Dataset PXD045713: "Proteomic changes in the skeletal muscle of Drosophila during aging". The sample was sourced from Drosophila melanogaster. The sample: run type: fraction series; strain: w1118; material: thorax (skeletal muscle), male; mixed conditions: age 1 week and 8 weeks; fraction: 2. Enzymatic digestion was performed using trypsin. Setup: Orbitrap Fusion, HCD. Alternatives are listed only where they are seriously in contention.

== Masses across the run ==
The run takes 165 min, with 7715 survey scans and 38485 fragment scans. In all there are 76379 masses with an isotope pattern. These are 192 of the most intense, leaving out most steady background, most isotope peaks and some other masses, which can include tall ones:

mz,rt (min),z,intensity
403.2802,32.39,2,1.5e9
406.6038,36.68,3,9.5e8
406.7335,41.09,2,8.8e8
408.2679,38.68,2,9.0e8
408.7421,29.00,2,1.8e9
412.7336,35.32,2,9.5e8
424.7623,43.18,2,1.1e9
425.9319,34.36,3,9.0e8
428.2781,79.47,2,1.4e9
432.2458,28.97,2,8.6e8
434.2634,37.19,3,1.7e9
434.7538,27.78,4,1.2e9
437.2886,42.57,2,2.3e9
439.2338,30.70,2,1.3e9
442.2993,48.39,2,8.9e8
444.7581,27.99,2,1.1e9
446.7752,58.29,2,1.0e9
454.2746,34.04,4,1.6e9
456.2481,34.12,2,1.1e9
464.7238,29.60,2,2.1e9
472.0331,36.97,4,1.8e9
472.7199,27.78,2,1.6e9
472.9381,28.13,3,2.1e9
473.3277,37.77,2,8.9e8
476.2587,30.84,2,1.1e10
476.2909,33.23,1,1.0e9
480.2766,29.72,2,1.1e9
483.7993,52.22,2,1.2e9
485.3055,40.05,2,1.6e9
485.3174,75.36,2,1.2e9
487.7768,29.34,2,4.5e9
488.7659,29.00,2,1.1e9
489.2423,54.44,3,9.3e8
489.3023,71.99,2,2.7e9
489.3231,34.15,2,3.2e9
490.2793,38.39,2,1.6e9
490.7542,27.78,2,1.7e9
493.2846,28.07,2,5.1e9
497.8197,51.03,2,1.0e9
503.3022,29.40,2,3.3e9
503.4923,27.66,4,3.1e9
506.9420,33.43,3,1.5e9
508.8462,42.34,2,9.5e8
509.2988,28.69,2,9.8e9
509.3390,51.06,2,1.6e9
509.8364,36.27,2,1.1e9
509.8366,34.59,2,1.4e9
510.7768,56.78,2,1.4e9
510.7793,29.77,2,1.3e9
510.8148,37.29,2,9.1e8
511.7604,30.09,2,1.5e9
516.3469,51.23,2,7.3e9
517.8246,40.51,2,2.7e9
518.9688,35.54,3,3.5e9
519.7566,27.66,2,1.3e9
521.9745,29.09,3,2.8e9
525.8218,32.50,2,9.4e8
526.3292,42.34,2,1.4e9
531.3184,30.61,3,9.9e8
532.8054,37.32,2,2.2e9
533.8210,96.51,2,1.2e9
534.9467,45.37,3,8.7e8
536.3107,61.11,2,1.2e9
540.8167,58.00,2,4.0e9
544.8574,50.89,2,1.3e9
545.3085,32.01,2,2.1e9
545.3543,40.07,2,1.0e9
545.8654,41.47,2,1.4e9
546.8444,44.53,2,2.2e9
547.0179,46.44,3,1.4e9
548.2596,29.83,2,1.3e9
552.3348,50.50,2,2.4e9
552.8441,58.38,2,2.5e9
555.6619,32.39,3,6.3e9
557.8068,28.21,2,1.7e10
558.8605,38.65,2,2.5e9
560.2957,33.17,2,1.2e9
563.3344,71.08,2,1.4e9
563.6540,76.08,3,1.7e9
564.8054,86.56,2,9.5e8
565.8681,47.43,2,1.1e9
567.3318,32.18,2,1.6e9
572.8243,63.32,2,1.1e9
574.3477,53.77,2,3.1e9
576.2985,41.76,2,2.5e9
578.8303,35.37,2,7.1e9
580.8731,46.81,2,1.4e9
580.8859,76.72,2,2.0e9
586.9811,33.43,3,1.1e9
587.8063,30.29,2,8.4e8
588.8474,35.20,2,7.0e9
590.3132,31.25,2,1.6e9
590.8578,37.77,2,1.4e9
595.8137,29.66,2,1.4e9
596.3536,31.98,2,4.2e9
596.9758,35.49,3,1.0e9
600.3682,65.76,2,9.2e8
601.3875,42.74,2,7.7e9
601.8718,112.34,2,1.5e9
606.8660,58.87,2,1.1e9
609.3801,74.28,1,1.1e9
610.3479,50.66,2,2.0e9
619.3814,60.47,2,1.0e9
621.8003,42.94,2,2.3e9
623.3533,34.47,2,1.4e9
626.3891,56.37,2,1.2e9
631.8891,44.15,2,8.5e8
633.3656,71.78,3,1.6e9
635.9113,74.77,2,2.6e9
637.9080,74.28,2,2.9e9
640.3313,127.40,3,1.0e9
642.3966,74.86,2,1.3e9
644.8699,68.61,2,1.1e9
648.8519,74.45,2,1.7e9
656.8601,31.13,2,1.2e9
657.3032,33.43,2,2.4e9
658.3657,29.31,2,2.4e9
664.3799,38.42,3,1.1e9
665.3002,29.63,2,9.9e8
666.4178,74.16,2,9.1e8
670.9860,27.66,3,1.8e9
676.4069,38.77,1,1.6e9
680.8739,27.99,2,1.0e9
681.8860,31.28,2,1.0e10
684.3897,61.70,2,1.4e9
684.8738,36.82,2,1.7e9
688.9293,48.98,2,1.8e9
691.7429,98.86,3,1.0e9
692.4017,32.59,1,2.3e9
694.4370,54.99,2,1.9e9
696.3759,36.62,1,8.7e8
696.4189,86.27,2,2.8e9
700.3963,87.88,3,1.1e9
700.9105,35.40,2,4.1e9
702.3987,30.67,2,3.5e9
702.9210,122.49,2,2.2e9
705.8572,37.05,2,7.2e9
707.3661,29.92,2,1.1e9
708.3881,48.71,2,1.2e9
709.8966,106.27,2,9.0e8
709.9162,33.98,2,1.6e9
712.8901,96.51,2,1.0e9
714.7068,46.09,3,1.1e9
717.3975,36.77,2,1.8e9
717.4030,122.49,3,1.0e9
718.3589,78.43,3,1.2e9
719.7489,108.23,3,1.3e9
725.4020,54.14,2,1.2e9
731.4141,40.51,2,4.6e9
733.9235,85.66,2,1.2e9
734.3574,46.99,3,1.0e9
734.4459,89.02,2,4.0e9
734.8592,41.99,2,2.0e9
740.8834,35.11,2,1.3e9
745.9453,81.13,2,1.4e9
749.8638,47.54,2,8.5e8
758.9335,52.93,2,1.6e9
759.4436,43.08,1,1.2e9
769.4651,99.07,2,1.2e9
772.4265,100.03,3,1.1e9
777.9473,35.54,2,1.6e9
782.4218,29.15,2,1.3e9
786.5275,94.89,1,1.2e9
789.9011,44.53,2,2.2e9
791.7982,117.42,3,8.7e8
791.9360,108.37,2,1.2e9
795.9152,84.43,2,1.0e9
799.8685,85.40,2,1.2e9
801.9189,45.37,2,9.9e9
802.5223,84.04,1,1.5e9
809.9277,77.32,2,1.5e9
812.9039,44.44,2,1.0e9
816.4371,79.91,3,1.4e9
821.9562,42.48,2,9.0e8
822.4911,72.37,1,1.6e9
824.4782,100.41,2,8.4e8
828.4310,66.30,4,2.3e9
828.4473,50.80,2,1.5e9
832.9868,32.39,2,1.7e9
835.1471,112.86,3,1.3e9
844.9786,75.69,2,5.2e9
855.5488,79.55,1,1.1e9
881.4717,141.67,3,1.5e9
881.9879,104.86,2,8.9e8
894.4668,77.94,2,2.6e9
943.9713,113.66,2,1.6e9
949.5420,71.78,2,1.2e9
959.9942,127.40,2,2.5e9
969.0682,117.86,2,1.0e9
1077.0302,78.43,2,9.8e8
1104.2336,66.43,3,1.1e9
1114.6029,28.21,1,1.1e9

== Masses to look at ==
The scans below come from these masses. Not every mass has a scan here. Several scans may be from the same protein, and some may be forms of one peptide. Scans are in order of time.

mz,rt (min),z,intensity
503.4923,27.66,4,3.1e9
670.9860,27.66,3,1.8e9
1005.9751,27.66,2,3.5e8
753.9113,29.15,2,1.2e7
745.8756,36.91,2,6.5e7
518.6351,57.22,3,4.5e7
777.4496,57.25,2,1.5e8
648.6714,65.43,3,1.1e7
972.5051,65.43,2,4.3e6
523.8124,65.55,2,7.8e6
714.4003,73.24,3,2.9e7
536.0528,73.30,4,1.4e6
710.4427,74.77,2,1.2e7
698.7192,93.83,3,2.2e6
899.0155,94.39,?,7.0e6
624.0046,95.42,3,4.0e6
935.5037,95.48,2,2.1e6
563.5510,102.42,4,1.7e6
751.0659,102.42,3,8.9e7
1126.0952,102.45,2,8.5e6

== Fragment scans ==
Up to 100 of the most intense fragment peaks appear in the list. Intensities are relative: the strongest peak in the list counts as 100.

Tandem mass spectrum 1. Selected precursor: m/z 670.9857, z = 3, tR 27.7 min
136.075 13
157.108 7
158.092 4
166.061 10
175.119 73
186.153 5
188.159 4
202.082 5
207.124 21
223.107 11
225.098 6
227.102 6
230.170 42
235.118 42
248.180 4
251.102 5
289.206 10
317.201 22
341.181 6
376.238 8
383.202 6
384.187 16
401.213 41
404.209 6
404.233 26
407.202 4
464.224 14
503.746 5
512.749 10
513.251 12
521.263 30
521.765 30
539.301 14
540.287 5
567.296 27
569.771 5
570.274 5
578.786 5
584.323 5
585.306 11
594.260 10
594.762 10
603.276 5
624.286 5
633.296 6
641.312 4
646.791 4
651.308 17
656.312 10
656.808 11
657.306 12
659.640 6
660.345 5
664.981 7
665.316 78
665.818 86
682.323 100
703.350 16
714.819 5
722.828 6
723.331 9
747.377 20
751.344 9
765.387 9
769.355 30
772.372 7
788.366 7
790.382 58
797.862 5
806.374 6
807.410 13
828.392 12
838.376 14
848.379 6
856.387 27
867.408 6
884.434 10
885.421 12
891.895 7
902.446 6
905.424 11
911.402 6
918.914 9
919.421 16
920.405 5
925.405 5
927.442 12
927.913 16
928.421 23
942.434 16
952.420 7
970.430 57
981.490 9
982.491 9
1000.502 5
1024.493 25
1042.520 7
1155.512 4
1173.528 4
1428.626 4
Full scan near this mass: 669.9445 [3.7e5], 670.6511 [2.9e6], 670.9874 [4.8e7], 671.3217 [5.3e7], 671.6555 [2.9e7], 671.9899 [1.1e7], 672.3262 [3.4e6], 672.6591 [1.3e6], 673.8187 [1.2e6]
Best hit: [+229.1629]-SSYDSSNPHSYRPER
Est. probability: 99%
Protein: Protein anoxia up-regulated (fau, C0HK95)
Interpreted peaks: 136.075 [imm. Y], 157.108 [y1-H2O], 158.092 [y1-NH3], 175.119 [y1], 202.082 [SN internal], 207.124 [PH-CO internal], 223.107 [SY-CO internal], 225.098 [HS internal], 227.102 [PE internal], 230.170 [whole tag], 235.118 [PH internal], 251.102 [SY internal], 289.206 [a1], 317.201 [b1], 376.238 [a2], 383.202 [y3-H2O], 384.187 [y3-NH3], 401.213 [y3], 404.209 [y6 2+], 404.233 [b2], 407.202 [SYR internal], 464.224 [y7-NH3 2+], 512.749 [y8-NH3 2+], 513.251 [y8-NH3 2+ M+1], 521.263 [y8 2+], 521.765 [y8 2+ M+1], 539.301 [a3], 540.287 [y4-NH3], 567.296 [b3], 569.771 [y9-NH3 2+], 570.274 [y9-NH3 2+ M+1], 594.260 [b9-NH3 2+], 594.762 [b9-NH3 2+ M+1], 641.312 [PHSYR internal], 656.312 [y11-H2O 2+], 656.808 [y11-NH3 2+], 657.306 [y11-NH3 2+ M+1], 664.981 [prec-H2O 3+], 665.316 [y11 2+], 665.818 [y11 2+ M+1], 682.323 [b4], 703.350 [y5-NH3], 722.828 [y12 2+], 723.331 [y12 2+ M+1], 751.344 [b5-H2O], 769.355 [b5], 790.382 [y6-NH3], 807.410 [y6], 828.392 [a6], 838.376 [b6-H2O], 856.387 [b6], 918.914 [b14 2+], 919.421 [b14 2+ M+1], 927.442 [y7-NH3], 942.434 [a7], 952.420 [b7-H2O], 970.430 [b7], 1024.493 [y8-NH3]

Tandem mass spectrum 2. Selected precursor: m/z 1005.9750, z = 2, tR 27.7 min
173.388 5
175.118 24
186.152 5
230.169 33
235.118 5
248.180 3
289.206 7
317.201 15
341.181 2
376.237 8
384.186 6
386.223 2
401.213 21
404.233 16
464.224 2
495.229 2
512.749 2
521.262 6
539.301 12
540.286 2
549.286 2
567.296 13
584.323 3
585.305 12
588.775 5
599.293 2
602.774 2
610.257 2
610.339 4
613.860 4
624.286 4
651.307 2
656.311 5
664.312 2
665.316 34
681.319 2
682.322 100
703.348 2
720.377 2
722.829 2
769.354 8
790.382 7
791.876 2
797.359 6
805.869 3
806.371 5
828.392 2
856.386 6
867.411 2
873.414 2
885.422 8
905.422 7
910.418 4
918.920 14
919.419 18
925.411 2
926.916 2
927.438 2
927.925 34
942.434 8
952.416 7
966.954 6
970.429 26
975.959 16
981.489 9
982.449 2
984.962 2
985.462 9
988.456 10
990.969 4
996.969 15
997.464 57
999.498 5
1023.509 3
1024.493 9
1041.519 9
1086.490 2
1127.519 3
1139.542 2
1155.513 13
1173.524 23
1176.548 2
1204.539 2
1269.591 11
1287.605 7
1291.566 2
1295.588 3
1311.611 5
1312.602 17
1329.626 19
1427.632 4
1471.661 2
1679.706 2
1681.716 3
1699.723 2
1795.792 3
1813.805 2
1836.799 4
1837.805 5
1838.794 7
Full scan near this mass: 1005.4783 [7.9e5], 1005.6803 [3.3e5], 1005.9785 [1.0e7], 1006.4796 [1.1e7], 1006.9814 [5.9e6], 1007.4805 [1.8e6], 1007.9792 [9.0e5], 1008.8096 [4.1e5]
The same neutral mass as scan 1, in a different charge state and at about the same time. Shared peaks include scan 1's b6, b7, b14 2+, y1, y3, y8 2+, y11 2+ and y12 2+.
Best hit: [+229.1629]-SSYDSSNPHSYRPER
Est. probability: 99%
Protein: Protein anoxia up-regulated (fau, C0HK95)
Interpreted peaks: 175.118 [y1], 230.169 [whole tag], 235.118 [PH internal], 289.206 [a1], 317.201 [b1], 376.237 [a2], 384.186 [y3-NH3], 386.223 [b2-H2O], 401.213 [y3], 404.233 [b2], 464.224 [y7-NH3 2+], 512.749 [y8-NH3 2+], 521.262 [y8 2+], 539.301 [a3], 540.286 [y4-NH3], 549.286 [b3-H2O], 567.296 [b3], 602.774 [b9 2+], 656.311 [y11-H2O 2+], 664.312 [b4-H2O], 665.316 [y11 2+], 682.322 [b4], 703.348 [y5-NH3], 720.377 [y5], 722.829 [y12 2+], 769.354 [b5], 790.382 [y6-NH3], 797.359 [b12-NH3 2+], 805.869 [b12 2+], 806.371 [b12 2+ M+1], 828.392 [a6], 856.386 [b6], 918.920 [b14 2+], 919.419 [b14 2+ M+1], 927.438 [y7-NH3], 942.434 [a7], 952.416 [b7-H2O], 970.429 [b7], 996.969 [prec-H2O 2+], 997.464 [prec-NH3 2+], 1023.509 [y8-H2O], 1024.493 [y8-NH3], 1041.519 [y8], 1176.548 [a9], 1204.539 [b9], 1291.566 [b10], 1311.611 [y11-H2O], 1312.602 [y11-NH3], 1329.626 [y11], 1427.632 [y12-NH3]

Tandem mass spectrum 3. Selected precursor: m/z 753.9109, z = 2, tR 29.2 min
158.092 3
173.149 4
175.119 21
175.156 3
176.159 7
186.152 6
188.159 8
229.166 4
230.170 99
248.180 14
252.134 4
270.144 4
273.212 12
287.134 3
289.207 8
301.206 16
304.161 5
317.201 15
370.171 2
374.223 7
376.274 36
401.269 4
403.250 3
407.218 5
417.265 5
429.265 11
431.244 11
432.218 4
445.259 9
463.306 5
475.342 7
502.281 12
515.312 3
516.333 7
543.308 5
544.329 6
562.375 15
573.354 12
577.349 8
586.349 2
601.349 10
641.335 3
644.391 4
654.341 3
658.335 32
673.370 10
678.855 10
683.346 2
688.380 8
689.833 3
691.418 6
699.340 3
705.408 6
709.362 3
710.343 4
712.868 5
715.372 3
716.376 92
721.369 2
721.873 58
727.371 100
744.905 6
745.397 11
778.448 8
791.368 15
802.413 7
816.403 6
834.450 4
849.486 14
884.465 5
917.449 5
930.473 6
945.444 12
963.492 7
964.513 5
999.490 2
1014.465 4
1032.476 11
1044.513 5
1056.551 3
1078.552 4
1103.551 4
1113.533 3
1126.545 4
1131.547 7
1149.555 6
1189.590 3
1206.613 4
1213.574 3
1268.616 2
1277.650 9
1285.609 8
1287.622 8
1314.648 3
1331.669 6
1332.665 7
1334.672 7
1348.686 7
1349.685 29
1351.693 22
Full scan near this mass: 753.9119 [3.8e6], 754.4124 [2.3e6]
Best hit: [+229.1629]-AQNDASESVK[+229.1629]
Est. probability: 99%
Protein: Box A-binding factor (srp, P52172)
Interpreted peaks: 230.170 [whole tag], 273.212 [a1], 301.206 [b1], 376.274 [y1], 401.269 [a2], 429.265 [b2], 475.342 [y2], 515.312 [a3], 543.308 [b3], 562.375 [y3], 658.335 [b4], 691.418 [y4], 744.905 [prec-H2O 2+], 745.397 [prec-NH3 2+], 778.448 [y5], 816.403 [b6], 849.486 [y6], 917.449 [a7], 945.444 [b7], 964.513 [y7], 1014.465 [b8-H2O], 1032.476 [b8], 1078.552 [y8], 1103.551 [a9], 1113.533 [b9-H2O], 1131.547 [b9], 1189.590 [y9-NH3], 1206.613 [y9]

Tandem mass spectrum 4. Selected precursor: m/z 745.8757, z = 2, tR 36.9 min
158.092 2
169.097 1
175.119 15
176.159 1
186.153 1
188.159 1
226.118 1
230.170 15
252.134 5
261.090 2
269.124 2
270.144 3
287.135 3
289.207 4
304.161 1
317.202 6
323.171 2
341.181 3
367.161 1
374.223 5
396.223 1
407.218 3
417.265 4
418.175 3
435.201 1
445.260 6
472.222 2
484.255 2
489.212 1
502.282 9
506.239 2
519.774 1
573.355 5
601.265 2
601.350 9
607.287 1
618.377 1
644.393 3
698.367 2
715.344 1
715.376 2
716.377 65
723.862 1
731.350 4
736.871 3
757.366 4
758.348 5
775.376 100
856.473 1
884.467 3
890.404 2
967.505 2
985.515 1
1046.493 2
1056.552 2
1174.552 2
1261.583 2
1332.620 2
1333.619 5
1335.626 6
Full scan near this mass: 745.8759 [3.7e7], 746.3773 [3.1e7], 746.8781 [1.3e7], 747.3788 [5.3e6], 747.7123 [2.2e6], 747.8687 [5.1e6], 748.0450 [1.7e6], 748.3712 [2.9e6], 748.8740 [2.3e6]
Best hit: [+229.1629]-SGAGVDPATAMER
Est. probability: 99%
Protein: Uncharacterized protein, isoform F (CG10977, M9PBR6)
Interpreted peaks: 158.092 [y1-NH3], 169.097 [PA internal], 175.119 [y1], 230.170 [whole tag], 252.134 [PAT-H2O internal], 261.090 [ME internal], 270.144 [PAT internal], 287.135 [y2-NH3], 289.207 [a1], 304.161 [y2], 317.202 [b1], 341.181 [PATA internal], 374.223 [b2], 417.265 [a3], 418.175 [y3-NH3], 435.201 [y3], 445.260 [b3], 472.222 [PATAM internal], 489.212 [y4-NH3], 502.282 [b4], 506.239 [y4], 573.355 [a5], 601.265 [PATAME internal], 601.350 [b5], 607.287 [y5], 698.367 [b6-H2O], 716.377 [b6], 736.871 [prec-H2O 2+], 757.366 [y7-H2O], 758.348 [y7-NH3], 775.376 [y7], 856.473 [a8], 884.467 [b8], 890.404 [y8], 967.505 [b9-H2O], 985.515 [b9], 1046.493 [y10], 1056.552 [b10], 1174.552 [y12]

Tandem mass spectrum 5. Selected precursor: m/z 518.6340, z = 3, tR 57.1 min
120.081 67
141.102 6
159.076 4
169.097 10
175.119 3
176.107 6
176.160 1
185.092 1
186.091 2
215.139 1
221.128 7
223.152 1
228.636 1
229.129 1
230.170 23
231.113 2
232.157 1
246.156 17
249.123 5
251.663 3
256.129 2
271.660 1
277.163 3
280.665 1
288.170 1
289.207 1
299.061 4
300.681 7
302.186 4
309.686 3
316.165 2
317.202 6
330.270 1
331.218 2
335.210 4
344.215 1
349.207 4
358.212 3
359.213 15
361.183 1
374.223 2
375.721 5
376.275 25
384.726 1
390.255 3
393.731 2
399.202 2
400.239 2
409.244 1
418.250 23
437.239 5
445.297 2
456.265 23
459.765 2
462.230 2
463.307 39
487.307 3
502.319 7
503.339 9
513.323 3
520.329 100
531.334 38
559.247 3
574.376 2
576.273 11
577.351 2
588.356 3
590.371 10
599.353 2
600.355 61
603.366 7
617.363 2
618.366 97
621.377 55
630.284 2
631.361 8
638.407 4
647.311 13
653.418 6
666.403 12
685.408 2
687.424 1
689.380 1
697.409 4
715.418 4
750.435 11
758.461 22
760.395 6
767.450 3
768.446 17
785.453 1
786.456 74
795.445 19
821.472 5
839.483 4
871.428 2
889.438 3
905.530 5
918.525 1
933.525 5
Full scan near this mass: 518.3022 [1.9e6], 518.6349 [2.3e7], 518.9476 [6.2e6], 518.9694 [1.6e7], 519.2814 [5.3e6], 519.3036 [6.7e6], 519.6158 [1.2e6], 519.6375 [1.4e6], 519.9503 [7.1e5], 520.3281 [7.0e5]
Best hit: [+229.1629]-STLSPAFTGSK[+229.1629]
Est. probability: 99%
Protein: Probable cytochrome P450 9f2 (Cyp9f2, Q9VG82)
Interpreted peaks: 120.081 [imm. F], 141.102 [PA-CO internal], 159.076 [TG internal], 169.097 [PA internal], 185.092 [SP internal], 215.139 [TL internal], 221.128 [FT-CO internal], 223.152 [y2-H2O 2+], 230.170 [whole tag], 231.113 [FT-H2O internal], 232.157 [y2 2+], 249.123 [FT internal], 251.663 [y3-H2O 2+], 256.129 [SPA internal], 289.207 [a1], 302.186 [y4-H2O 2+], 316.165 [PAF internal], 317.202 [b1], 375.721 [y5-H2O 2+], 376.275 [y1], 384.726 [y5 2+], 390.255 [a2], 400.239 [b2-H2O], 418.250 [b2], 445.297 [y2-H2O], 459.765 [y7-H2O 2+], 463.307 [y2], 502.319 [y3-H2O], 503.339 [a3], 513.323 [b3-H2O], 520.329 [y3], 531.334 [b3], 590.371 [a4], 600.355 [b4-H2O], 603.366 [y4-H2O], 618.366 [b4], 621.377 [y4], 687.424 [a5], 697.409 [b5-H2O], 715.418 [b5], 750.435 [y5-H2O], 758.461 [a6], 768.446 [y5], 786.456 [b6], 821.472 [y6-H2O], 839.483 [y6], 905.530 [a7], 918.525 [y7-H2O], 933.525 [b7]

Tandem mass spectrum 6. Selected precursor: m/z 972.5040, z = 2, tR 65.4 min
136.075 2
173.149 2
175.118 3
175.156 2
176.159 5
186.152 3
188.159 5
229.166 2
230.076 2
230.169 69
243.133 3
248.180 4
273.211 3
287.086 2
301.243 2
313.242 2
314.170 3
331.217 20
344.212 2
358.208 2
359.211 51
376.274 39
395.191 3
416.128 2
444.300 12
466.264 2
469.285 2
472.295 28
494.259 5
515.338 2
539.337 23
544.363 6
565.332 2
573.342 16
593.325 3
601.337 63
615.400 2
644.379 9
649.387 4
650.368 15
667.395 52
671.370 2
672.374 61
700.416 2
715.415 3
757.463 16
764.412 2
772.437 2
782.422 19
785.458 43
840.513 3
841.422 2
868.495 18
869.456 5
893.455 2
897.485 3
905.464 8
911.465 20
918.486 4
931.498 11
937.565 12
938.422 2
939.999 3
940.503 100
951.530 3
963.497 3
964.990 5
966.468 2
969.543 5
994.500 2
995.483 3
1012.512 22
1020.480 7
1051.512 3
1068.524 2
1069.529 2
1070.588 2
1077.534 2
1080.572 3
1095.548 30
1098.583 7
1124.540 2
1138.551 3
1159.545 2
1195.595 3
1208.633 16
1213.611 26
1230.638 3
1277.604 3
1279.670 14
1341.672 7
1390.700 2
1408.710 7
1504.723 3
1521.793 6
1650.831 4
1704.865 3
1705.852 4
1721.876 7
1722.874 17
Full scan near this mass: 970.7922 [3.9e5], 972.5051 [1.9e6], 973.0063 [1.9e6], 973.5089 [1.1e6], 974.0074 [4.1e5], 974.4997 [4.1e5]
Best hit: [+229.1629]-ELEALM[+15.9949]TEDQYK[+229.1629]
Est. probability: 99%
Protein: Glycine cleavage system H protein, mitochondrial (ppl, Q9U616)
Interpreted peaks: 136.075 [imm. Y], 230.169 [whole tag], 243.133 [LE internal], 314.170 [LEA internal], 331.217 [a1], 359.211 [b1], 376.274 [y1], 444.300 [a2], 472.295 [b2], 539.337 [y2], 573.342 [a3], 601.337 [b3], 644.379 [a4], 649.387 [y3-H2O], 650.368 [y3-NH3], 667.395 [y3], 672.374 [b4], 757.463 [a5], 764.412 [y4-H2O], 782.422 [y4], 785.458 [b5], 868.495 [b6-CH4SO], 893.455 [y5-H2O], 911.465 [y5], 940.503 [prec-CH4SO 2+], 963.497 [prec-H2O 2+], 969.543 [b7-CH4SO], 994.500 [y6-H2O], 995.483 [y6-NH3], 1012.512 [y6], 1095.548 [y7-CH4SO], 1098.583 [b8-CH4SO], 1159.545 [y7], 1208.633 [y8-CH4SO], 1213.611 [b9-CH4SO], 1277.604 [b9], 1279.670 [y9-CH4SO], 1341.672 [b10-CH4SO], 1408.710 [y10-CH4SO], 1504.723 [b11-CH4SO], 1521.793 [y11-CH4SO]

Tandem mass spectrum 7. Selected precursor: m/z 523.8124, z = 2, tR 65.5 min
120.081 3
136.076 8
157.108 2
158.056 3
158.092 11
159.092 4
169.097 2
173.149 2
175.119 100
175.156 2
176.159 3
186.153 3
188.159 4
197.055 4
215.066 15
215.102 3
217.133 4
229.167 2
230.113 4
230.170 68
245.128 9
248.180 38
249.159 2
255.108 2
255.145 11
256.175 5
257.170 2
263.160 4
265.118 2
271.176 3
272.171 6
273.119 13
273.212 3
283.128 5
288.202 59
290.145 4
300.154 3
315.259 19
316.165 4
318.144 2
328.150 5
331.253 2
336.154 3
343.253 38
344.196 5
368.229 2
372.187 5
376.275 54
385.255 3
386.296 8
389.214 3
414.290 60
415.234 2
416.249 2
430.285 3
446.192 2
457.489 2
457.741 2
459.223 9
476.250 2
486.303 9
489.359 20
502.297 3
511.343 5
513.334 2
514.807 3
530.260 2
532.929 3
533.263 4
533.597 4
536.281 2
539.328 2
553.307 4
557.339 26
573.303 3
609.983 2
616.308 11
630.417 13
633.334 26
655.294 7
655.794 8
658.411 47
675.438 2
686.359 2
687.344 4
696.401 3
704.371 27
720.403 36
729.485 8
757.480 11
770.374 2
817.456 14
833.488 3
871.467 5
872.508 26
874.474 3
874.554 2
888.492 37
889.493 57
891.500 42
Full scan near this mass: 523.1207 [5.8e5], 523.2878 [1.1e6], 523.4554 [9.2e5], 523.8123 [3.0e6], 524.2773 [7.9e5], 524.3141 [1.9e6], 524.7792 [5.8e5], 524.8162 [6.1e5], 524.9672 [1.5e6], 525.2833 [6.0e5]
Best hit: [+229.1629]-LAPFVDR
Est. probability: 99%
Protein: Large proline-rich protein BAG6 (clone 2.45, B7Z0D3)
Interpreted peaks: 120.081 [imm. F], 157.108 [y1-H2O], 158.092 [y1-NH3], 175.119 [y1], 230.170 [whole tag], 273.119 [y2-NH3], 290.145 [y2], 315.259 [a1], 316.165 [APF internal], 343.253 [b1], 344.196 [PFV internal], 372.187 [y3-NH3], 386.296 [a2], 389.214 [y3], 414.290 [b2], 415.234 [APFV internal], 459.223 [PFVD internal], 511.343 [b3], 514.807 [prec-H2O 2+], 536.281 [y4], 616.308 [y5-NH3], 630.417 [a4], 633.334 [y5], 658.411 [b4], 686.359 [y6-H2O], 687.344 [y6-NH3], 704.371 [y6], 729.485 [a5], 757.480 [b5], 872.508 [b6]

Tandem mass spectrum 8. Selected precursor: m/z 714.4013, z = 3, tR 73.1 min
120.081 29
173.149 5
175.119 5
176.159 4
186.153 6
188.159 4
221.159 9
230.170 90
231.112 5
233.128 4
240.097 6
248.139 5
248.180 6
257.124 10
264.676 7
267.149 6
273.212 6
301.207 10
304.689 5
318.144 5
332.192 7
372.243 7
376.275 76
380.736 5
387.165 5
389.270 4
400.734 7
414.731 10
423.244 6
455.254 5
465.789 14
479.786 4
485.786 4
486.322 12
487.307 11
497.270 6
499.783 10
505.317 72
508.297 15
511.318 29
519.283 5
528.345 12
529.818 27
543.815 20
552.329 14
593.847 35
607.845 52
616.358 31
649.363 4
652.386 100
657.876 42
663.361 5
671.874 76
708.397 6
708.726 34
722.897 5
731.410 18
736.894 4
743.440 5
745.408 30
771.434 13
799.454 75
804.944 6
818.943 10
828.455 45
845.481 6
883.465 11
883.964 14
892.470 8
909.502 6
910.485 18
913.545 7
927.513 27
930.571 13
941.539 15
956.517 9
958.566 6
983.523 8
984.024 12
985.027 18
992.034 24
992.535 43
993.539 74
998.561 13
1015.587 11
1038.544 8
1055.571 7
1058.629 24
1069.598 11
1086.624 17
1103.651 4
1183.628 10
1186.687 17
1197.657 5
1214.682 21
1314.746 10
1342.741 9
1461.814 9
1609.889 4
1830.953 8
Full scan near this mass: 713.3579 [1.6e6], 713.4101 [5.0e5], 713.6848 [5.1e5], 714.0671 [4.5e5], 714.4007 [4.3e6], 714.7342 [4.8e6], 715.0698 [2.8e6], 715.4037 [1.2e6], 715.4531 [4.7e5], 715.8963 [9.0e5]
Best hit: [+229.1629]-AARPYGIGAQQFFEK[+229.1629]
Est. probability: 99%
Protein: ATP synthase subunit gamma, mitochondrial (ATPsyngamma, O01666)
Interpreted peaks: 120.081 [imm. F], 230.170 [whole tag], 257.124 [QQ internal], 264.676 [b3 2+], 273.212 [a1], 301.207 [b1], 304.689 [b4-NH3 2+], 318.144 [PYG internal], 372.243 [b2], 376.275 [y1], 414.731 [b6-NH3 2+], 423.244 [b6 2+], 455.254 [y5-H2O 2+], 479.786 [b7 2+], 487.307 [y2-H2O], 499.783 [b8-NH3 2+], 505.317 [y2], 508.297 [b8 2+], 511.318 [b3-NH3], 519.283 [y6-H2O 2+], 528.345 [b3], 543.815 [b9 2+], 607.845 [b10 2+], 652.386 [y3], 663.361 [b11-NH3 2+], 671.874 [b11 2+], 708.397 [prec-H2O 3+], 708.726 [prec-NH3 3+], 736.894 [b12-NH3 2+], 745.408 [b12 2+], 771.434 [b5-NH3], 799.454 [y4], 818.943 [b13 2+], 828.455 [b6-NH3], 845.481 [b6], 883.465 [b14 2+], 883.964 [b14 2+ M+1], 909.502 [y5-H2O], 910.485 [y5-NH3], 927.513 [y5], 930.571 [a7], 941.539 [b7-NH3], 958.566 [b7], 998.561 [b8-NH3], 1015.587 [b8], 1038.544 [y6-NH3], 1055.571 [y6], 1058.629 [a9], 1069.598 [b9-NH3], 1086.624 [b9], 1183.628 [y8], 1186.687 [a10], 1197.657 [b10-NH3], 1214.682 [b10], 1314.746 [a11], 1342.741 [b11]

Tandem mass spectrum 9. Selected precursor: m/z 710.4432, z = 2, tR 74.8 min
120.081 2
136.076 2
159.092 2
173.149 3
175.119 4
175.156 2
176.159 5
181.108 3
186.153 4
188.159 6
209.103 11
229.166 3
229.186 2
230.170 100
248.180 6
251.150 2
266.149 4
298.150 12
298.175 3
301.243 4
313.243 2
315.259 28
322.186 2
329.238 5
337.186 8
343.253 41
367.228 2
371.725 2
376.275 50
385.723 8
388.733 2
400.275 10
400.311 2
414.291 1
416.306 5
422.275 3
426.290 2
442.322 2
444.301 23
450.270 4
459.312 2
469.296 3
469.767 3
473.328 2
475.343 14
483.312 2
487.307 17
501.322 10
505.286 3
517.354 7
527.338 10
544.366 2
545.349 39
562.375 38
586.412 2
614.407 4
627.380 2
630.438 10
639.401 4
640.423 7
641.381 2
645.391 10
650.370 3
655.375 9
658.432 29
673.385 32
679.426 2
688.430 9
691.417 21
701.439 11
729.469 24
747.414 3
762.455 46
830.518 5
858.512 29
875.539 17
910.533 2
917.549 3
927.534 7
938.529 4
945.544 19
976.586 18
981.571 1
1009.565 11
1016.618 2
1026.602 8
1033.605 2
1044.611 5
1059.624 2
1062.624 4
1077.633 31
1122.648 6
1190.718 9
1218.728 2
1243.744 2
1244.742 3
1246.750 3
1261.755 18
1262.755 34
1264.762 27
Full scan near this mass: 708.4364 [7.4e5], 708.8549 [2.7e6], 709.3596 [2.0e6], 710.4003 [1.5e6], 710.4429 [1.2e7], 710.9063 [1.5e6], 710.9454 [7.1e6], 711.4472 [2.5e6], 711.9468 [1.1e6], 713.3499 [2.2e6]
Best hit: [+229.1629]-LTTIAESVK[+229.1629]
Est. probability: 99%
Protein: Phosphoinositide 3-kinase (Pi3K68D, Q9VTN5)
Interpreted peaks: 230.170 [whole tag], 315.259 [a1], 343.253 [b1], 376.275 [y1], 416.306 [a2], 426.290 [b2-H2O], 444.301 [b2], 475.343 [y2], 517.354 [a3], 527.338 [b3-H2O], 544.366 [y3-H2O], 545.349 [b3], 562.375 [y3], 630.438 [a4], 640.423 [b4-H2O], 658.432 [b4], 691.417 [y4], 701.439 [prec-H2O 2+], 729.469 [b5], 762.455 [y5], 830.518 [a6], 858.512 [b6], 875.539 [y6], 917.549 [a7], 927.534 [b7-H2O], 945.544 [b7], 976.586 [y7], 1016.618 [a8], 1026.602 [b8-H2O], 1044.611 [b8], 1059.624 [y8-H2O], 1077.633 [y8]

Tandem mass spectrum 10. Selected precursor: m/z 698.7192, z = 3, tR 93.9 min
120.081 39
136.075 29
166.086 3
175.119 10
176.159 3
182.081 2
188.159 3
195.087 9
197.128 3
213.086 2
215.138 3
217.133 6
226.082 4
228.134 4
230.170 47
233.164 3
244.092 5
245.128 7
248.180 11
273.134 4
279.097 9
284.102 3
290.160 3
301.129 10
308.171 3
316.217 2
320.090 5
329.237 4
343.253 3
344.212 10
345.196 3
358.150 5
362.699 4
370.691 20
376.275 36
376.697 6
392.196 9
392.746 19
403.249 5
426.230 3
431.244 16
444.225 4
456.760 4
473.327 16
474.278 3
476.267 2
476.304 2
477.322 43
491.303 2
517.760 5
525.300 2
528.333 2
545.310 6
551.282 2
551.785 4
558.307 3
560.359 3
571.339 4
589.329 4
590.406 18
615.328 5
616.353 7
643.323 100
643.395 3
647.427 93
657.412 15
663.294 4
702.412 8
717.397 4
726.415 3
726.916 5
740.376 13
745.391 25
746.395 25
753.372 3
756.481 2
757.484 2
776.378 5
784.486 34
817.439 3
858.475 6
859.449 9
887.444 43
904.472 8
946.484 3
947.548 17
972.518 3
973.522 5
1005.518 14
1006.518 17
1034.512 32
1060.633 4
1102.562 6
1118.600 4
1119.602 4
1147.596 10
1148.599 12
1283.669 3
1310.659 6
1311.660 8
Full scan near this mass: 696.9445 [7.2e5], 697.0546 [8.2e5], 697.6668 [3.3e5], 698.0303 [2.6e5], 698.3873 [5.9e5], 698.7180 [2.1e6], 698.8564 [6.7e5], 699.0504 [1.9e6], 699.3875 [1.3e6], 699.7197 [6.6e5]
Best hit: [+229.1629]-NSPDPFFIYHGITK[+229.1629]
Est. probability: 99%
Protein: Phosphatidylinositol-specific phospholipase C X domain containing, isoform A (PLCXD, Q9VKC3)
Interpreted peaks: 120.081 [imm. F], 136.075 [imm. Y], 195.087 [HG internal], 197.128 [IT-H2O internal], 213.086 [PD internal], 215.138 [IT internal], 217.133 [PF-CO internal], 230.170 [whole tag], 245.128 [PF internal], 273.134 [YH-CO internal], 301.129 [YH internal], 308.171 [HGI internal], 316.217 [a1], 344.212 [b1], 358.150 [YHG internal], 376.275 [y1], 392.196 [PFF internal], 392.746 [y5 2+], 403.249 [a2], 431.244 [b2], 474.278 [y6 2+], 477.322 [y2], 590.406 [y3], 615.328 [a4], 643.323 [b4], 647.427 [y4], 726.415 [y10 2+], 726.916 [y10 2+ M+1], 740.376 [b5], 784.486 [y5], 859.449 [a6], 887.444 [b6], 947.548 [y6], 1006.518 [a7], 1034.512 [b7], 1060.633 [y7], 1119.602 [a8], 1147.596 [b8], 1148.599 [b8 M+1], 1310.659 [b9], 1311.660 [b9 M+1]

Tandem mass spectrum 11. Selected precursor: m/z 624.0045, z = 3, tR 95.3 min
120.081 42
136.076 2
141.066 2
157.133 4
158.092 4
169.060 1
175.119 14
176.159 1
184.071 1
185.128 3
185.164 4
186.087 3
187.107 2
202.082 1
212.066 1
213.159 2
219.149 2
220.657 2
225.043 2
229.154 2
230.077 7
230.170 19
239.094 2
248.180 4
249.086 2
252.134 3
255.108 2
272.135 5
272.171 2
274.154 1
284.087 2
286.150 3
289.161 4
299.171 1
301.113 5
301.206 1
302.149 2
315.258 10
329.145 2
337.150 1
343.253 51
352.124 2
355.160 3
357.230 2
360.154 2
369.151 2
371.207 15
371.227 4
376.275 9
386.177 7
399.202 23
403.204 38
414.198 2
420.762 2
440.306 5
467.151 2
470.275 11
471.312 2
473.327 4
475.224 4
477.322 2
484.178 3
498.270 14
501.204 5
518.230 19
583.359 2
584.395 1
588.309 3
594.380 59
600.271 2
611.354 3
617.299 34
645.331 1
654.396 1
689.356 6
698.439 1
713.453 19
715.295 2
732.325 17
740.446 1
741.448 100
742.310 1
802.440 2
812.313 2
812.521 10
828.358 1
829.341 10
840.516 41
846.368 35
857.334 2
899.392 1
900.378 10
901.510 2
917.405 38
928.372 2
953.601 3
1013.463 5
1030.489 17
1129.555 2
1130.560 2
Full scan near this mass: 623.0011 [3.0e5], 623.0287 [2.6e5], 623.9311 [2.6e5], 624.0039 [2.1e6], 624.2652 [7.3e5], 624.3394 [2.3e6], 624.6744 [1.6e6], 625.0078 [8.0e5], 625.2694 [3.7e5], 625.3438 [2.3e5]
Best hit: [+229.1629]-IPPGFVLANDVDNNR
Est. probability: 99%
Protein: tRNA (cytosine(34)-C(5))-methyltransferase (Nsun2, Q9W4M9)
Interpreted peaks: 120.081 [imm. F], 157.133 [LA-CO internal], 158.092 [y1-NH3], 175.119 [y1], 185.128 [LA internal], 185.164 [VL-CO internal], 186.087 [AN internal], 202.082 [ND-CO internal], 213.159 [VL internal], 230.077 [ND internal], 230.170 [whole tag], 252.134 [PPG internal], 272.135 [y2-NH3], 289.161 [y2], 299.171 [LAN internal], 301.113 [AND internal], 302.149 [PGF internal], 315.258 [a1], 329.145 [NDV internal], 343.253 [b1], 386.177 [y3-NH3], 399.202 [PPGF internal], 403.204 [y3], 414.198 [LAND internal], 440.306 [b2], 498.270 [PPGFV internal], 501.204 [y4-NH3], 518.230 [y4], 594.380 [b4], 600.271 [y5-NH3], 611.354 [PPGFVL internal], 617.299 [y5], 713.453 [a5], 715.295 [y6-NH3], 732.325 [y6], 741.448 [b5], 812.521 [a6], 828.358 [y7-H2O], 829.341 [y7-NH3], 840.516 [b6], 846.368 [y7], 899.392 [y8-H2O], 900.378 [y8-NH3], 917.405 [y8], 953.601 [b7], 1013.463 [y9-NH3], 1030.489 [y9], 1129.555 [y10], 1130.560 [y10 M+1]

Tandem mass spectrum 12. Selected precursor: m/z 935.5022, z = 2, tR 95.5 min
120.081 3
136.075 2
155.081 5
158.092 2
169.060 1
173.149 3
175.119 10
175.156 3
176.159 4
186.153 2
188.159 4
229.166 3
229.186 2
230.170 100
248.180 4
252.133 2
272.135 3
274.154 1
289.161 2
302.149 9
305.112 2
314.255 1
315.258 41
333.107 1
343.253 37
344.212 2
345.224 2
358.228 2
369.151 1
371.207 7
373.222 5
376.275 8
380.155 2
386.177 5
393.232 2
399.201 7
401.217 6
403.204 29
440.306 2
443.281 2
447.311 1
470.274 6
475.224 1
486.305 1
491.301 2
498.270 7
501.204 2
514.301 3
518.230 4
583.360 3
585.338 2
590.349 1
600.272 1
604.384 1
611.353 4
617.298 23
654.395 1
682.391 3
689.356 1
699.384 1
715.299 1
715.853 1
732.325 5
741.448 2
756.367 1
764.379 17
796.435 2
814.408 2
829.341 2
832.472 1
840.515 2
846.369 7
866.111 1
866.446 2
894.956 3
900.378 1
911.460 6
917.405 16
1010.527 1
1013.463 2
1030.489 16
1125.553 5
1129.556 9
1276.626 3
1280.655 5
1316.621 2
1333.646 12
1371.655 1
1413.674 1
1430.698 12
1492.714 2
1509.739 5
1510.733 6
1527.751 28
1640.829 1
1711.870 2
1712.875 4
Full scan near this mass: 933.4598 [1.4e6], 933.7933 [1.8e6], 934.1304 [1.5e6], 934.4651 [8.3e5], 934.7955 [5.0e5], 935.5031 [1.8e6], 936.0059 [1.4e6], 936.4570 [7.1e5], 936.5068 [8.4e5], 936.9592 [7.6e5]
Same neutral mass as scan 11, in a different charge state and at about the same time. Shared peaks include that scan's y3, y4, y5, y6, y7, y8, y9 and y10.
Best hit: [+229.1629]-IPPGFVLANDVDNNR
Est. probability: 99%
Protein: tRNA (cytosine(34)-C(5))-methyltransferase (Nsun2, Q9W4M9)
Interpreted peaks: 120.081 [imm. F], 155.081 [PG internal], 158.092 [y1-NH3], 175.119 [y1], 230.170 [whole tag], 252.133 [PPG internal], 272.135 [y2-NH3], 289.161 [y2], 302.149 [PGF internal], 315.258 [a1], 343.253 [b1], 386.177 [y3-NH3], 399.201 [PPGF internal], 401.217 [PGFV internal], 403.204 [y3], 440.306 [b2], 498.270 [PPGFV internal], 501.204 [y4-NH3], 514.301 [PGFVL internal], 518.230 [y4], 585.338 [PGFVLA internal], 600.272 [y5-NH3], 611.353 [PPGFVL internal], 617.298 [y5], 715.299 [y6-NH3], 715.853 [y13 2+], 732.325 [y6], 741.448 [b5], 764.379 [y14 2+], 829.341 [y7-NH3], 840.515 [b6], 846.369 [y7], 900.378 [y8-NH3], 917.405 [y8], 1013.463 [y9-NH3], 1030.489 [y9], 1129.556 [y10], 1276.626 [y11], 1316.621 [y12-NH3], 1333.646 [y12], 1413.674 [y13-NH3], 1430.698 [y13], 1509.739 [y14-H2O], 1510.733 [y14-NH3], 1527.751 [y14]

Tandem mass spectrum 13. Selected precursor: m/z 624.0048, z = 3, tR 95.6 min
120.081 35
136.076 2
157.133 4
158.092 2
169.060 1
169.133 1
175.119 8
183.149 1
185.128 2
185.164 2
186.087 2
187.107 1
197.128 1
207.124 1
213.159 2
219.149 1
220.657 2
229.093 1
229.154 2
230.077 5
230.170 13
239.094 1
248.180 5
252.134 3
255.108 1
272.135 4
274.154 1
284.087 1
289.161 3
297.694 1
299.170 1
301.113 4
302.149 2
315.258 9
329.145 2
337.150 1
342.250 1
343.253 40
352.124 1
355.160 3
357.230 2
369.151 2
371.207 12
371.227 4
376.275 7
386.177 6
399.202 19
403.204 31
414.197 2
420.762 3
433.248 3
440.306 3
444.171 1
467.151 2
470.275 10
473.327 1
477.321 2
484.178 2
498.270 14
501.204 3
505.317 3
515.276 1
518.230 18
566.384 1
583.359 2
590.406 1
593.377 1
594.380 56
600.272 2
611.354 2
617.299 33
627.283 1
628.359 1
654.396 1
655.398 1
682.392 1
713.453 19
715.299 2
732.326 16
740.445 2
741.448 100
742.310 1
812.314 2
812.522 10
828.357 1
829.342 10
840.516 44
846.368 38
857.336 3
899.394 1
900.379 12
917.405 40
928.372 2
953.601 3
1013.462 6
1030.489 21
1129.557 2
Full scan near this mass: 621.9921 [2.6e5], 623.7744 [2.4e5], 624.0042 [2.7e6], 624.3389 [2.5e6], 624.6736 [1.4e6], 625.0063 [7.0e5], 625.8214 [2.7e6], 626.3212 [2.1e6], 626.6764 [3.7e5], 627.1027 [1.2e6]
The same precursor as scan 11 and at about the same time. Recurring here: that scan's y3, y4, y5, y6, y7, y8, y9 and y10.
Best hit: [+229.1629]-IPPGFVLANDVDNNR
Est. probability: 99%
Protein: tRNA (cytosine(34)-C(5))-methyltransferase (Nsun2, Q9W4M9)
Interpreted peaks: 120.081 [imm. F], 157.133 [LA-CO internal], 158.092 [y1-NH3], 175.119 [y1], 185.128 [LA internal], 185.164 [VL-CO internal], 186.087 [AN internal], 213.159 [VL internal], 229.093 [NN internal], 230.077 [ND internal], 230.170 [whole tag], 252.134 [PPG internal], 272.135 [y2-NH3], 289.161 [y2], 299.170 [LAN internal], 301.113 [AND internal], 302.149 [PGF internal], 315.258 [a1], 329.145 [NDV internal], 343.253 [b1], 386.177 [y3-NH3], 399.202 [PPGF internal], 403.204 [y3], 414.197 [LAND internal], 440.306 [b2], 444.171 [NDVD internal], 498.270 [PPGFV internal], 501.204 [y4-NH3], 518.230 [y4], 566.384 [a4], 594.380 [b4], 600.272 [y5-NH3], 611.354 [PPGFVL internal], 617.299 [y5], 713.453 [a5], 715.299 [y6-NH3], 732.326 [y6], 741.448 [b5], 812.522 [a6], 828.357 [y7-H2O], 829.342 [y7-NH3], 840.516 [b6], 846.368 [y7], 899.394 [y8-H2O], 900.379 [y8-NH3], 917.405 [y8], 953.601 [b7], 1013.462 [y9-NH3], 1030.489 [y9], 1129.557 [y10]

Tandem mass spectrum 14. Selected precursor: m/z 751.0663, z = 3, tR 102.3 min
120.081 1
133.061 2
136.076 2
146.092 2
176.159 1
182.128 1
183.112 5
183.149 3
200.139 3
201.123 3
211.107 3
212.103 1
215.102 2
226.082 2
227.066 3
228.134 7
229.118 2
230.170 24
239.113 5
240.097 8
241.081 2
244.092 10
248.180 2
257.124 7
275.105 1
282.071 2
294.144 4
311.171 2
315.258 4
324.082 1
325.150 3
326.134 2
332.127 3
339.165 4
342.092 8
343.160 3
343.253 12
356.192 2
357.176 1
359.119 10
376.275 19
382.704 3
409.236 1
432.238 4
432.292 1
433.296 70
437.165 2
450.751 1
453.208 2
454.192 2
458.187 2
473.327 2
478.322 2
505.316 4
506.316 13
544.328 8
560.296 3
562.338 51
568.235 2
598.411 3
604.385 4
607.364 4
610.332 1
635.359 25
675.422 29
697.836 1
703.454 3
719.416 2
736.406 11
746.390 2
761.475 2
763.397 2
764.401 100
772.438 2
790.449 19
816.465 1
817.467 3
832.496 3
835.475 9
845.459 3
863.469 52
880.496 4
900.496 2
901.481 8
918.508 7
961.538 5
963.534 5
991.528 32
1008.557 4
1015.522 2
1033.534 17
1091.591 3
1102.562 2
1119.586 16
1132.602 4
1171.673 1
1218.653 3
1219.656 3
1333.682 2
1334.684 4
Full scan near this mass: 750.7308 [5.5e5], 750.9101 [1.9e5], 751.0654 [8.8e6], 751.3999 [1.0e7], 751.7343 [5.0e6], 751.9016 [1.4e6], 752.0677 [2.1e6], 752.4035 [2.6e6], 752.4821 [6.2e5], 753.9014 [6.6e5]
Best hit: [+229.1629]-LYEEVQQVDQDLEGK[+229.1629]
Est. probability: 99%
Protein: Probable cytochrome P450 9f2 (Cyp9f2, Q9VG82)
Interpreted peaks: 136.076 [imm. Y], 200.139 [VQ-CO internal], 201.123 [EV-CO internal], 211.107 [EV-H2O internal], 215.102 [VD internal], 228.134 [VQ internal], 229.118 [EV internal], 230.170 [whole tag], 244.092 [DQ internal], 257.124 [QQ internal], 315.258 [a1], 339.165 [EVQ-H2O internal], 343.160 [QVD internal], 343.253 [b1], 356.192 [VQQ internal], 357.176 [EVQ internal], 359.119 [DQD internal], 376.275 [y1], 433.296 [y2], 450.751 [y6-H2O 2+], 458.187 [VDQD internal], 478.322 [a2], 506.316 [b2], 544.328 [y3-H2O], 562.338 [y3], 607.364 [a3], 635.359 [b3], 675.422 [y4], 736.406 [a4], 746.390 [b4-H2O], 764.401 [b4], 772.438 [y5-H2O], 790.449 [y5], 835.475 [a5], 845.459 [b5-H2O], 863.469 [b5], 900.496 [y6-H2O], 901.481 [y6-NH3], 918.508 [y6], 963.534 [a6], 991.528 [b6], 1015.522 [y7-H2O], 1033.534 [y7], 1091.591 [a7], 1102.562 [b7-NH3], 1119.586 [b7], 1132.602 [y8], 1218.653 [b8], 1219.656 [b8 M+1], 1333.682 [b9]

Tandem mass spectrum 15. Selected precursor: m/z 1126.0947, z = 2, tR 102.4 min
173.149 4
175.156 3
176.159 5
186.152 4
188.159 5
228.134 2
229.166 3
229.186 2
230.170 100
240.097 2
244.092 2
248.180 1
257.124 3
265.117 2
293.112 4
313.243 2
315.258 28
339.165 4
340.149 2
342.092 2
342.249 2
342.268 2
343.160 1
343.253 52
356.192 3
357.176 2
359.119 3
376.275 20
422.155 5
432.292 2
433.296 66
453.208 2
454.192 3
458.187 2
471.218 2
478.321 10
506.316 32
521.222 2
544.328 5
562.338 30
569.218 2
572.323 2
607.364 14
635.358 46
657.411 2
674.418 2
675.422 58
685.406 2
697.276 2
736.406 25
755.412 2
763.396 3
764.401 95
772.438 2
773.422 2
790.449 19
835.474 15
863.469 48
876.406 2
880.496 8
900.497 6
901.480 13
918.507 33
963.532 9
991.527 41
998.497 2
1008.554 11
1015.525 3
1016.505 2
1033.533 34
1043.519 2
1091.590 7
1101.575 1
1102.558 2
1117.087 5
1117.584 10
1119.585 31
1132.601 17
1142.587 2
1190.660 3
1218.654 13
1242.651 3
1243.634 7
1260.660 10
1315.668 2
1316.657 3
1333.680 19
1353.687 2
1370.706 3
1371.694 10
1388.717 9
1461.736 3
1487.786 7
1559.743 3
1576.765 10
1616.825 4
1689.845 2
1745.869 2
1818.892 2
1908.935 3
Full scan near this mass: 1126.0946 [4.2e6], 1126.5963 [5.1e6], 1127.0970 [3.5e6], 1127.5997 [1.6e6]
The same neutral mass as scan 14, at another charge and at about the same time. Shared peaks include that scan's y1, y2, y3, y4, y5, y6, y7 and y8.
Best hit: [+229.1629]-LYEEVQQVDQDLEGK[+229.1629]
Est. probability: 99%
Protein: Probable cytochrome P450 9f2 (Cyp9f2, Q9VG82)
Interpreted peaks: 228.134 [VQ internal], 230.170 [whole tag], 244.092 [DQ internal], 257.124 [QQ internal], 265.117 [YE-CO internal], 293.112 [YE internal], 315.258 [a1], 339.165 [EVQ-H2O internal], 343.160 [QVD internal], 343.253 [b1], 356.192 [VQQ internal], 357.176 [EVQ internal], 359.119 [DQD internal], 376.275 [y1], 422.155 [YEE internal], 433.296 [y2], 458.187 [VDQD internal], 471.218 [QQVD internal], 478.321 [a2], 506.316 [b2], 521.222 [YEEV internal], 544.328 [y3-H2O], 562.338 [y3], 607.364 [a3], 635.358 [b3], 657.411 [y4-H2O], 675.422 [y4], 736.406 [a4], 764.401 [b4], 772.438 [y5-H2O], 773.422 [y5-NH3], 790.449 [y5], 835.474 [a5], 863.469 [b5], 900.497 [y6-H2O], 901.480 [y6-NH3], 918.507 [y6], 963.532 [a6], 991.527 [b6], 1015.525 [y7-H2O], 1016.505 [y7-NH3], 1033.533 [y7], 1091.590 [a7], 1101.575 [b7-H2O], 1102.558 [b7-NH3], 1117.087 [prec-H2O 2+], 1117.584 [prec-NH3 2+], 1119.585 [b7], 1132.601 [y8], 1190.660 [a8], 1218.654 [b8], 1242.651 [y9-H2O], 1243.634 [y9-NH3], 1260.660 [y9], 1315.668 [b9-H2O], 1316.657 [b9-NH3], 1333.680 [b9], 1370.706 [y10-H2O], 1371.694 [y10-NH3], 1388.717 [y10], 1461.736 [b10], 1487.786 [y11], 1559.743 [b11-NH3], 1576.765 [b11], 1616.825 [y12], 1689.845 [b12], 1745.869 [y13], 1818.892 [b13], 1908.935 [y14]

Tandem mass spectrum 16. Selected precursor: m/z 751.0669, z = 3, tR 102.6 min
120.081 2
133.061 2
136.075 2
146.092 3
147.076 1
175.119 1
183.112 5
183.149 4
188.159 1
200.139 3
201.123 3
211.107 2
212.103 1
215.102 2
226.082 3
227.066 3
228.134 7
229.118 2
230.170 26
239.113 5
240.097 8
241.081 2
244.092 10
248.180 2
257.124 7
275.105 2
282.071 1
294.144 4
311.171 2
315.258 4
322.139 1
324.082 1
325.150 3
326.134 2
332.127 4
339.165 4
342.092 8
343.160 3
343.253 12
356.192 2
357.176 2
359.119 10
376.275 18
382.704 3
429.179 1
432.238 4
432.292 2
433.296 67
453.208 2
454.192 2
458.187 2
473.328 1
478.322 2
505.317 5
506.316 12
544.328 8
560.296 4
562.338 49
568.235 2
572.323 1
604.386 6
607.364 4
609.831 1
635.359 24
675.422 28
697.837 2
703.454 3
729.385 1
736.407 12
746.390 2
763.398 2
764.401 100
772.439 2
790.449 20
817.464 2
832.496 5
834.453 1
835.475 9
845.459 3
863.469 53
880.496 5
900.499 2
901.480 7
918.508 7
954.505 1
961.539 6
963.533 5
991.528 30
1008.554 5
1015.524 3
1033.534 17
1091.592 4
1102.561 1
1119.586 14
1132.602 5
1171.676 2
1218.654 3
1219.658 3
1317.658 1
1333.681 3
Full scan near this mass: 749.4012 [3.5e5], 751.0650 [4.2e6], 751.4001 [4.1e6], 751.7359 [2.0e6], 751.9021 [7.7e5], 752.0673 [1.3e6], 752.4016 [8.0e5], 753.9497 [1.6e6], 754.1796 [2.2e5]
The same precursor as scan 14 and at about the same time. Recurring here: that scan's y1, y2, y3, y4, y5, y6, y7 and y8.
Best hit: [+229.1629]-LYEEVQQVDQDLEGK[+229.1629]
Est. probability: 99%
Protein: Probable cytochrome P450 9f2 (Cyp9f2, Q9VG82)
Interpreted peaks: 136.075 [imm. Y], 200.139 [VQ-CO internal], 201.123 [EV-CO internal], 211.107 [EV-H2O internal], 215.102 [VD internal], 228.134 [VQ internal], 229.118 [EV internal], 230.170 [whole tag], 244.092 [DQ internal], 257.124 [QQ internal], 315.258 [a1], 339.165 [EVQ-H2O internal], 343.160 [QVD internal], 343.253 [b1], 356.192 [VQQ internal], 357.176 [EVQ internal], 359.119 [DQD internal], 376.275 [y1], 433.296 [y2], 458.187 [VDQD internal], 478.322 [a2], 506.316 [b2], 544.328 [y3-H2O], 562.338 [y3], 607.364 [a3], 635.359 [b3], 675.422 [y4], 736.407 [a4], 746.390 [b4-H2O], 764.401 [b4], 772.439 [y5-H2O], 790.449 [y5], 835.475 [a5], 845.459 [b5-H2O], 863.469 [b5], 900.499 [y6-H2O], 901.480 [y6-NH3], 918.508 [y6], 963.533 [a6], 991.528 [b6], 1015.524 [y7-H2O], 1033.534 [y7], 1091.592 [a7], 1102.561 [b7-NH3], 1119.586 [b7], 1132.602 [y8], 1218.654 [b8], 1219.658 [b8 M+1], 1333.681 [b9]

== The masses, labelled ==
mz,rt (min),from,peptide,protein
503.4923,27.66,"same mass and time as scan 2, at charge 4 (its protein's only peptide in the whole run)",[+229.1629]-SSYDSSNPHSYRPER,fau (rests on one peptide)
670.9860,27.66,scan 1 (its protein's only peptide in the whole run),[+229.1629]-SSYDSSNPHSYRPER,fau (rests on one peptide)
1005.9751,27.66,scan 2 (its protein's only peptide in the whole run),[+229.1629]-SSYDSSNPHSYRPER,fau (rests on one peptide)
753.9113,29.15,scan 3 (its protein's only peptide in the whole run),[+229.1629]-AQNDASESVK[+229.1629],srp (rests on one peptide)
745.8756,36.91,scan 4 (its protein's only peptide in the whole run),[+229.1629]-SGAGVDPATAMER,"Uncharacterized protein, isoform F (M9PBR6) (rests on one peptide)"
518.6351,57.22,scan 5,[+229.1629]-STLSPAFTGSK[+229.1629],Cyp9f2
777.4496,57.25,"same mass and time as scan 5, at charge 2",[+229.1629]-STLSPAFTGSK[+229.1629],Cyp9f2
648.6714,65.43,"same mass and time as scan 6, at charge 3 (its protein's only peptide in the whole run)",[+229.1629]-ELEALM[+15.9949]TEDQYK[+229.1629],ppl (rests on one peptide)
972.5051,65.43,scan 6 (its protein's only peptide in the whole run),[+229.1629]-ELEALM[+15.9949]TEDQYK[+229.1629],ppl (rests on one peptide)
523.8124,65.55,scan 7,[+229.1629]-LAPFVDR,clone 2.45
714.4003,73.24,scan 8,[+229.1629]-AARPYGIGAQQFFEK[+229.1629],ATPsyngamma
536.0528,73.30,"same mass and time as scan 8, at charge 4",[+229.1629]-AARPYGIGAQQFFEK[+229.1629],ATPsyngamma
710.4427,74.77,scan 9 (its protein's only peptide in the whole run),[+229.1629]-LTTIAESVK[+229.1629],Pi3K68D (rests on one peptide)
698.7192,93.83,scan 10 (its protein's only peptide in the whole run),[+229.1629]-NSPDPFFIYHGITK[+229.1629],PLCXD (rests on one peptide)
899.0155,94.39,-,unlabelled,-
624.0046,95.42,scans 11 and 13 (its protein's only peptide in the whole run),[+229.1629]-IPPGFVLANDVDNNR,Nsun2 (rests on one peptide)
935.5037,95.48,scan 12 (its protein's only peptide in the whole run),[+229.1629]-IPPGFVLANDVDNNR,Nsun2 (rests on one peptide)
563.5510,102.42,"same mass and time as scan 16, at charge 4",[+229.1629]-LYEEVQQVDQDLEGK[+229.1629],Cyp9f2
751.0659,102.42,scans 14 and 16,[+229.1629]-LYEEVQQVDQDLEGK[+229.1629],Cyp9f2
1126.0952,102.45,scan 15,[+229.1629]-LYEEVQQVDQDLEGK[+229.1629],Cyp9f2

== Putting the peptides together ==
- Scans 5, 14, 15 and 16: 2 peptides of Probable cytochrome P450 9f2 (Cyp9f2, Q9VG82). These scans cover residues 139-149 and 343-357 of its 516 residues.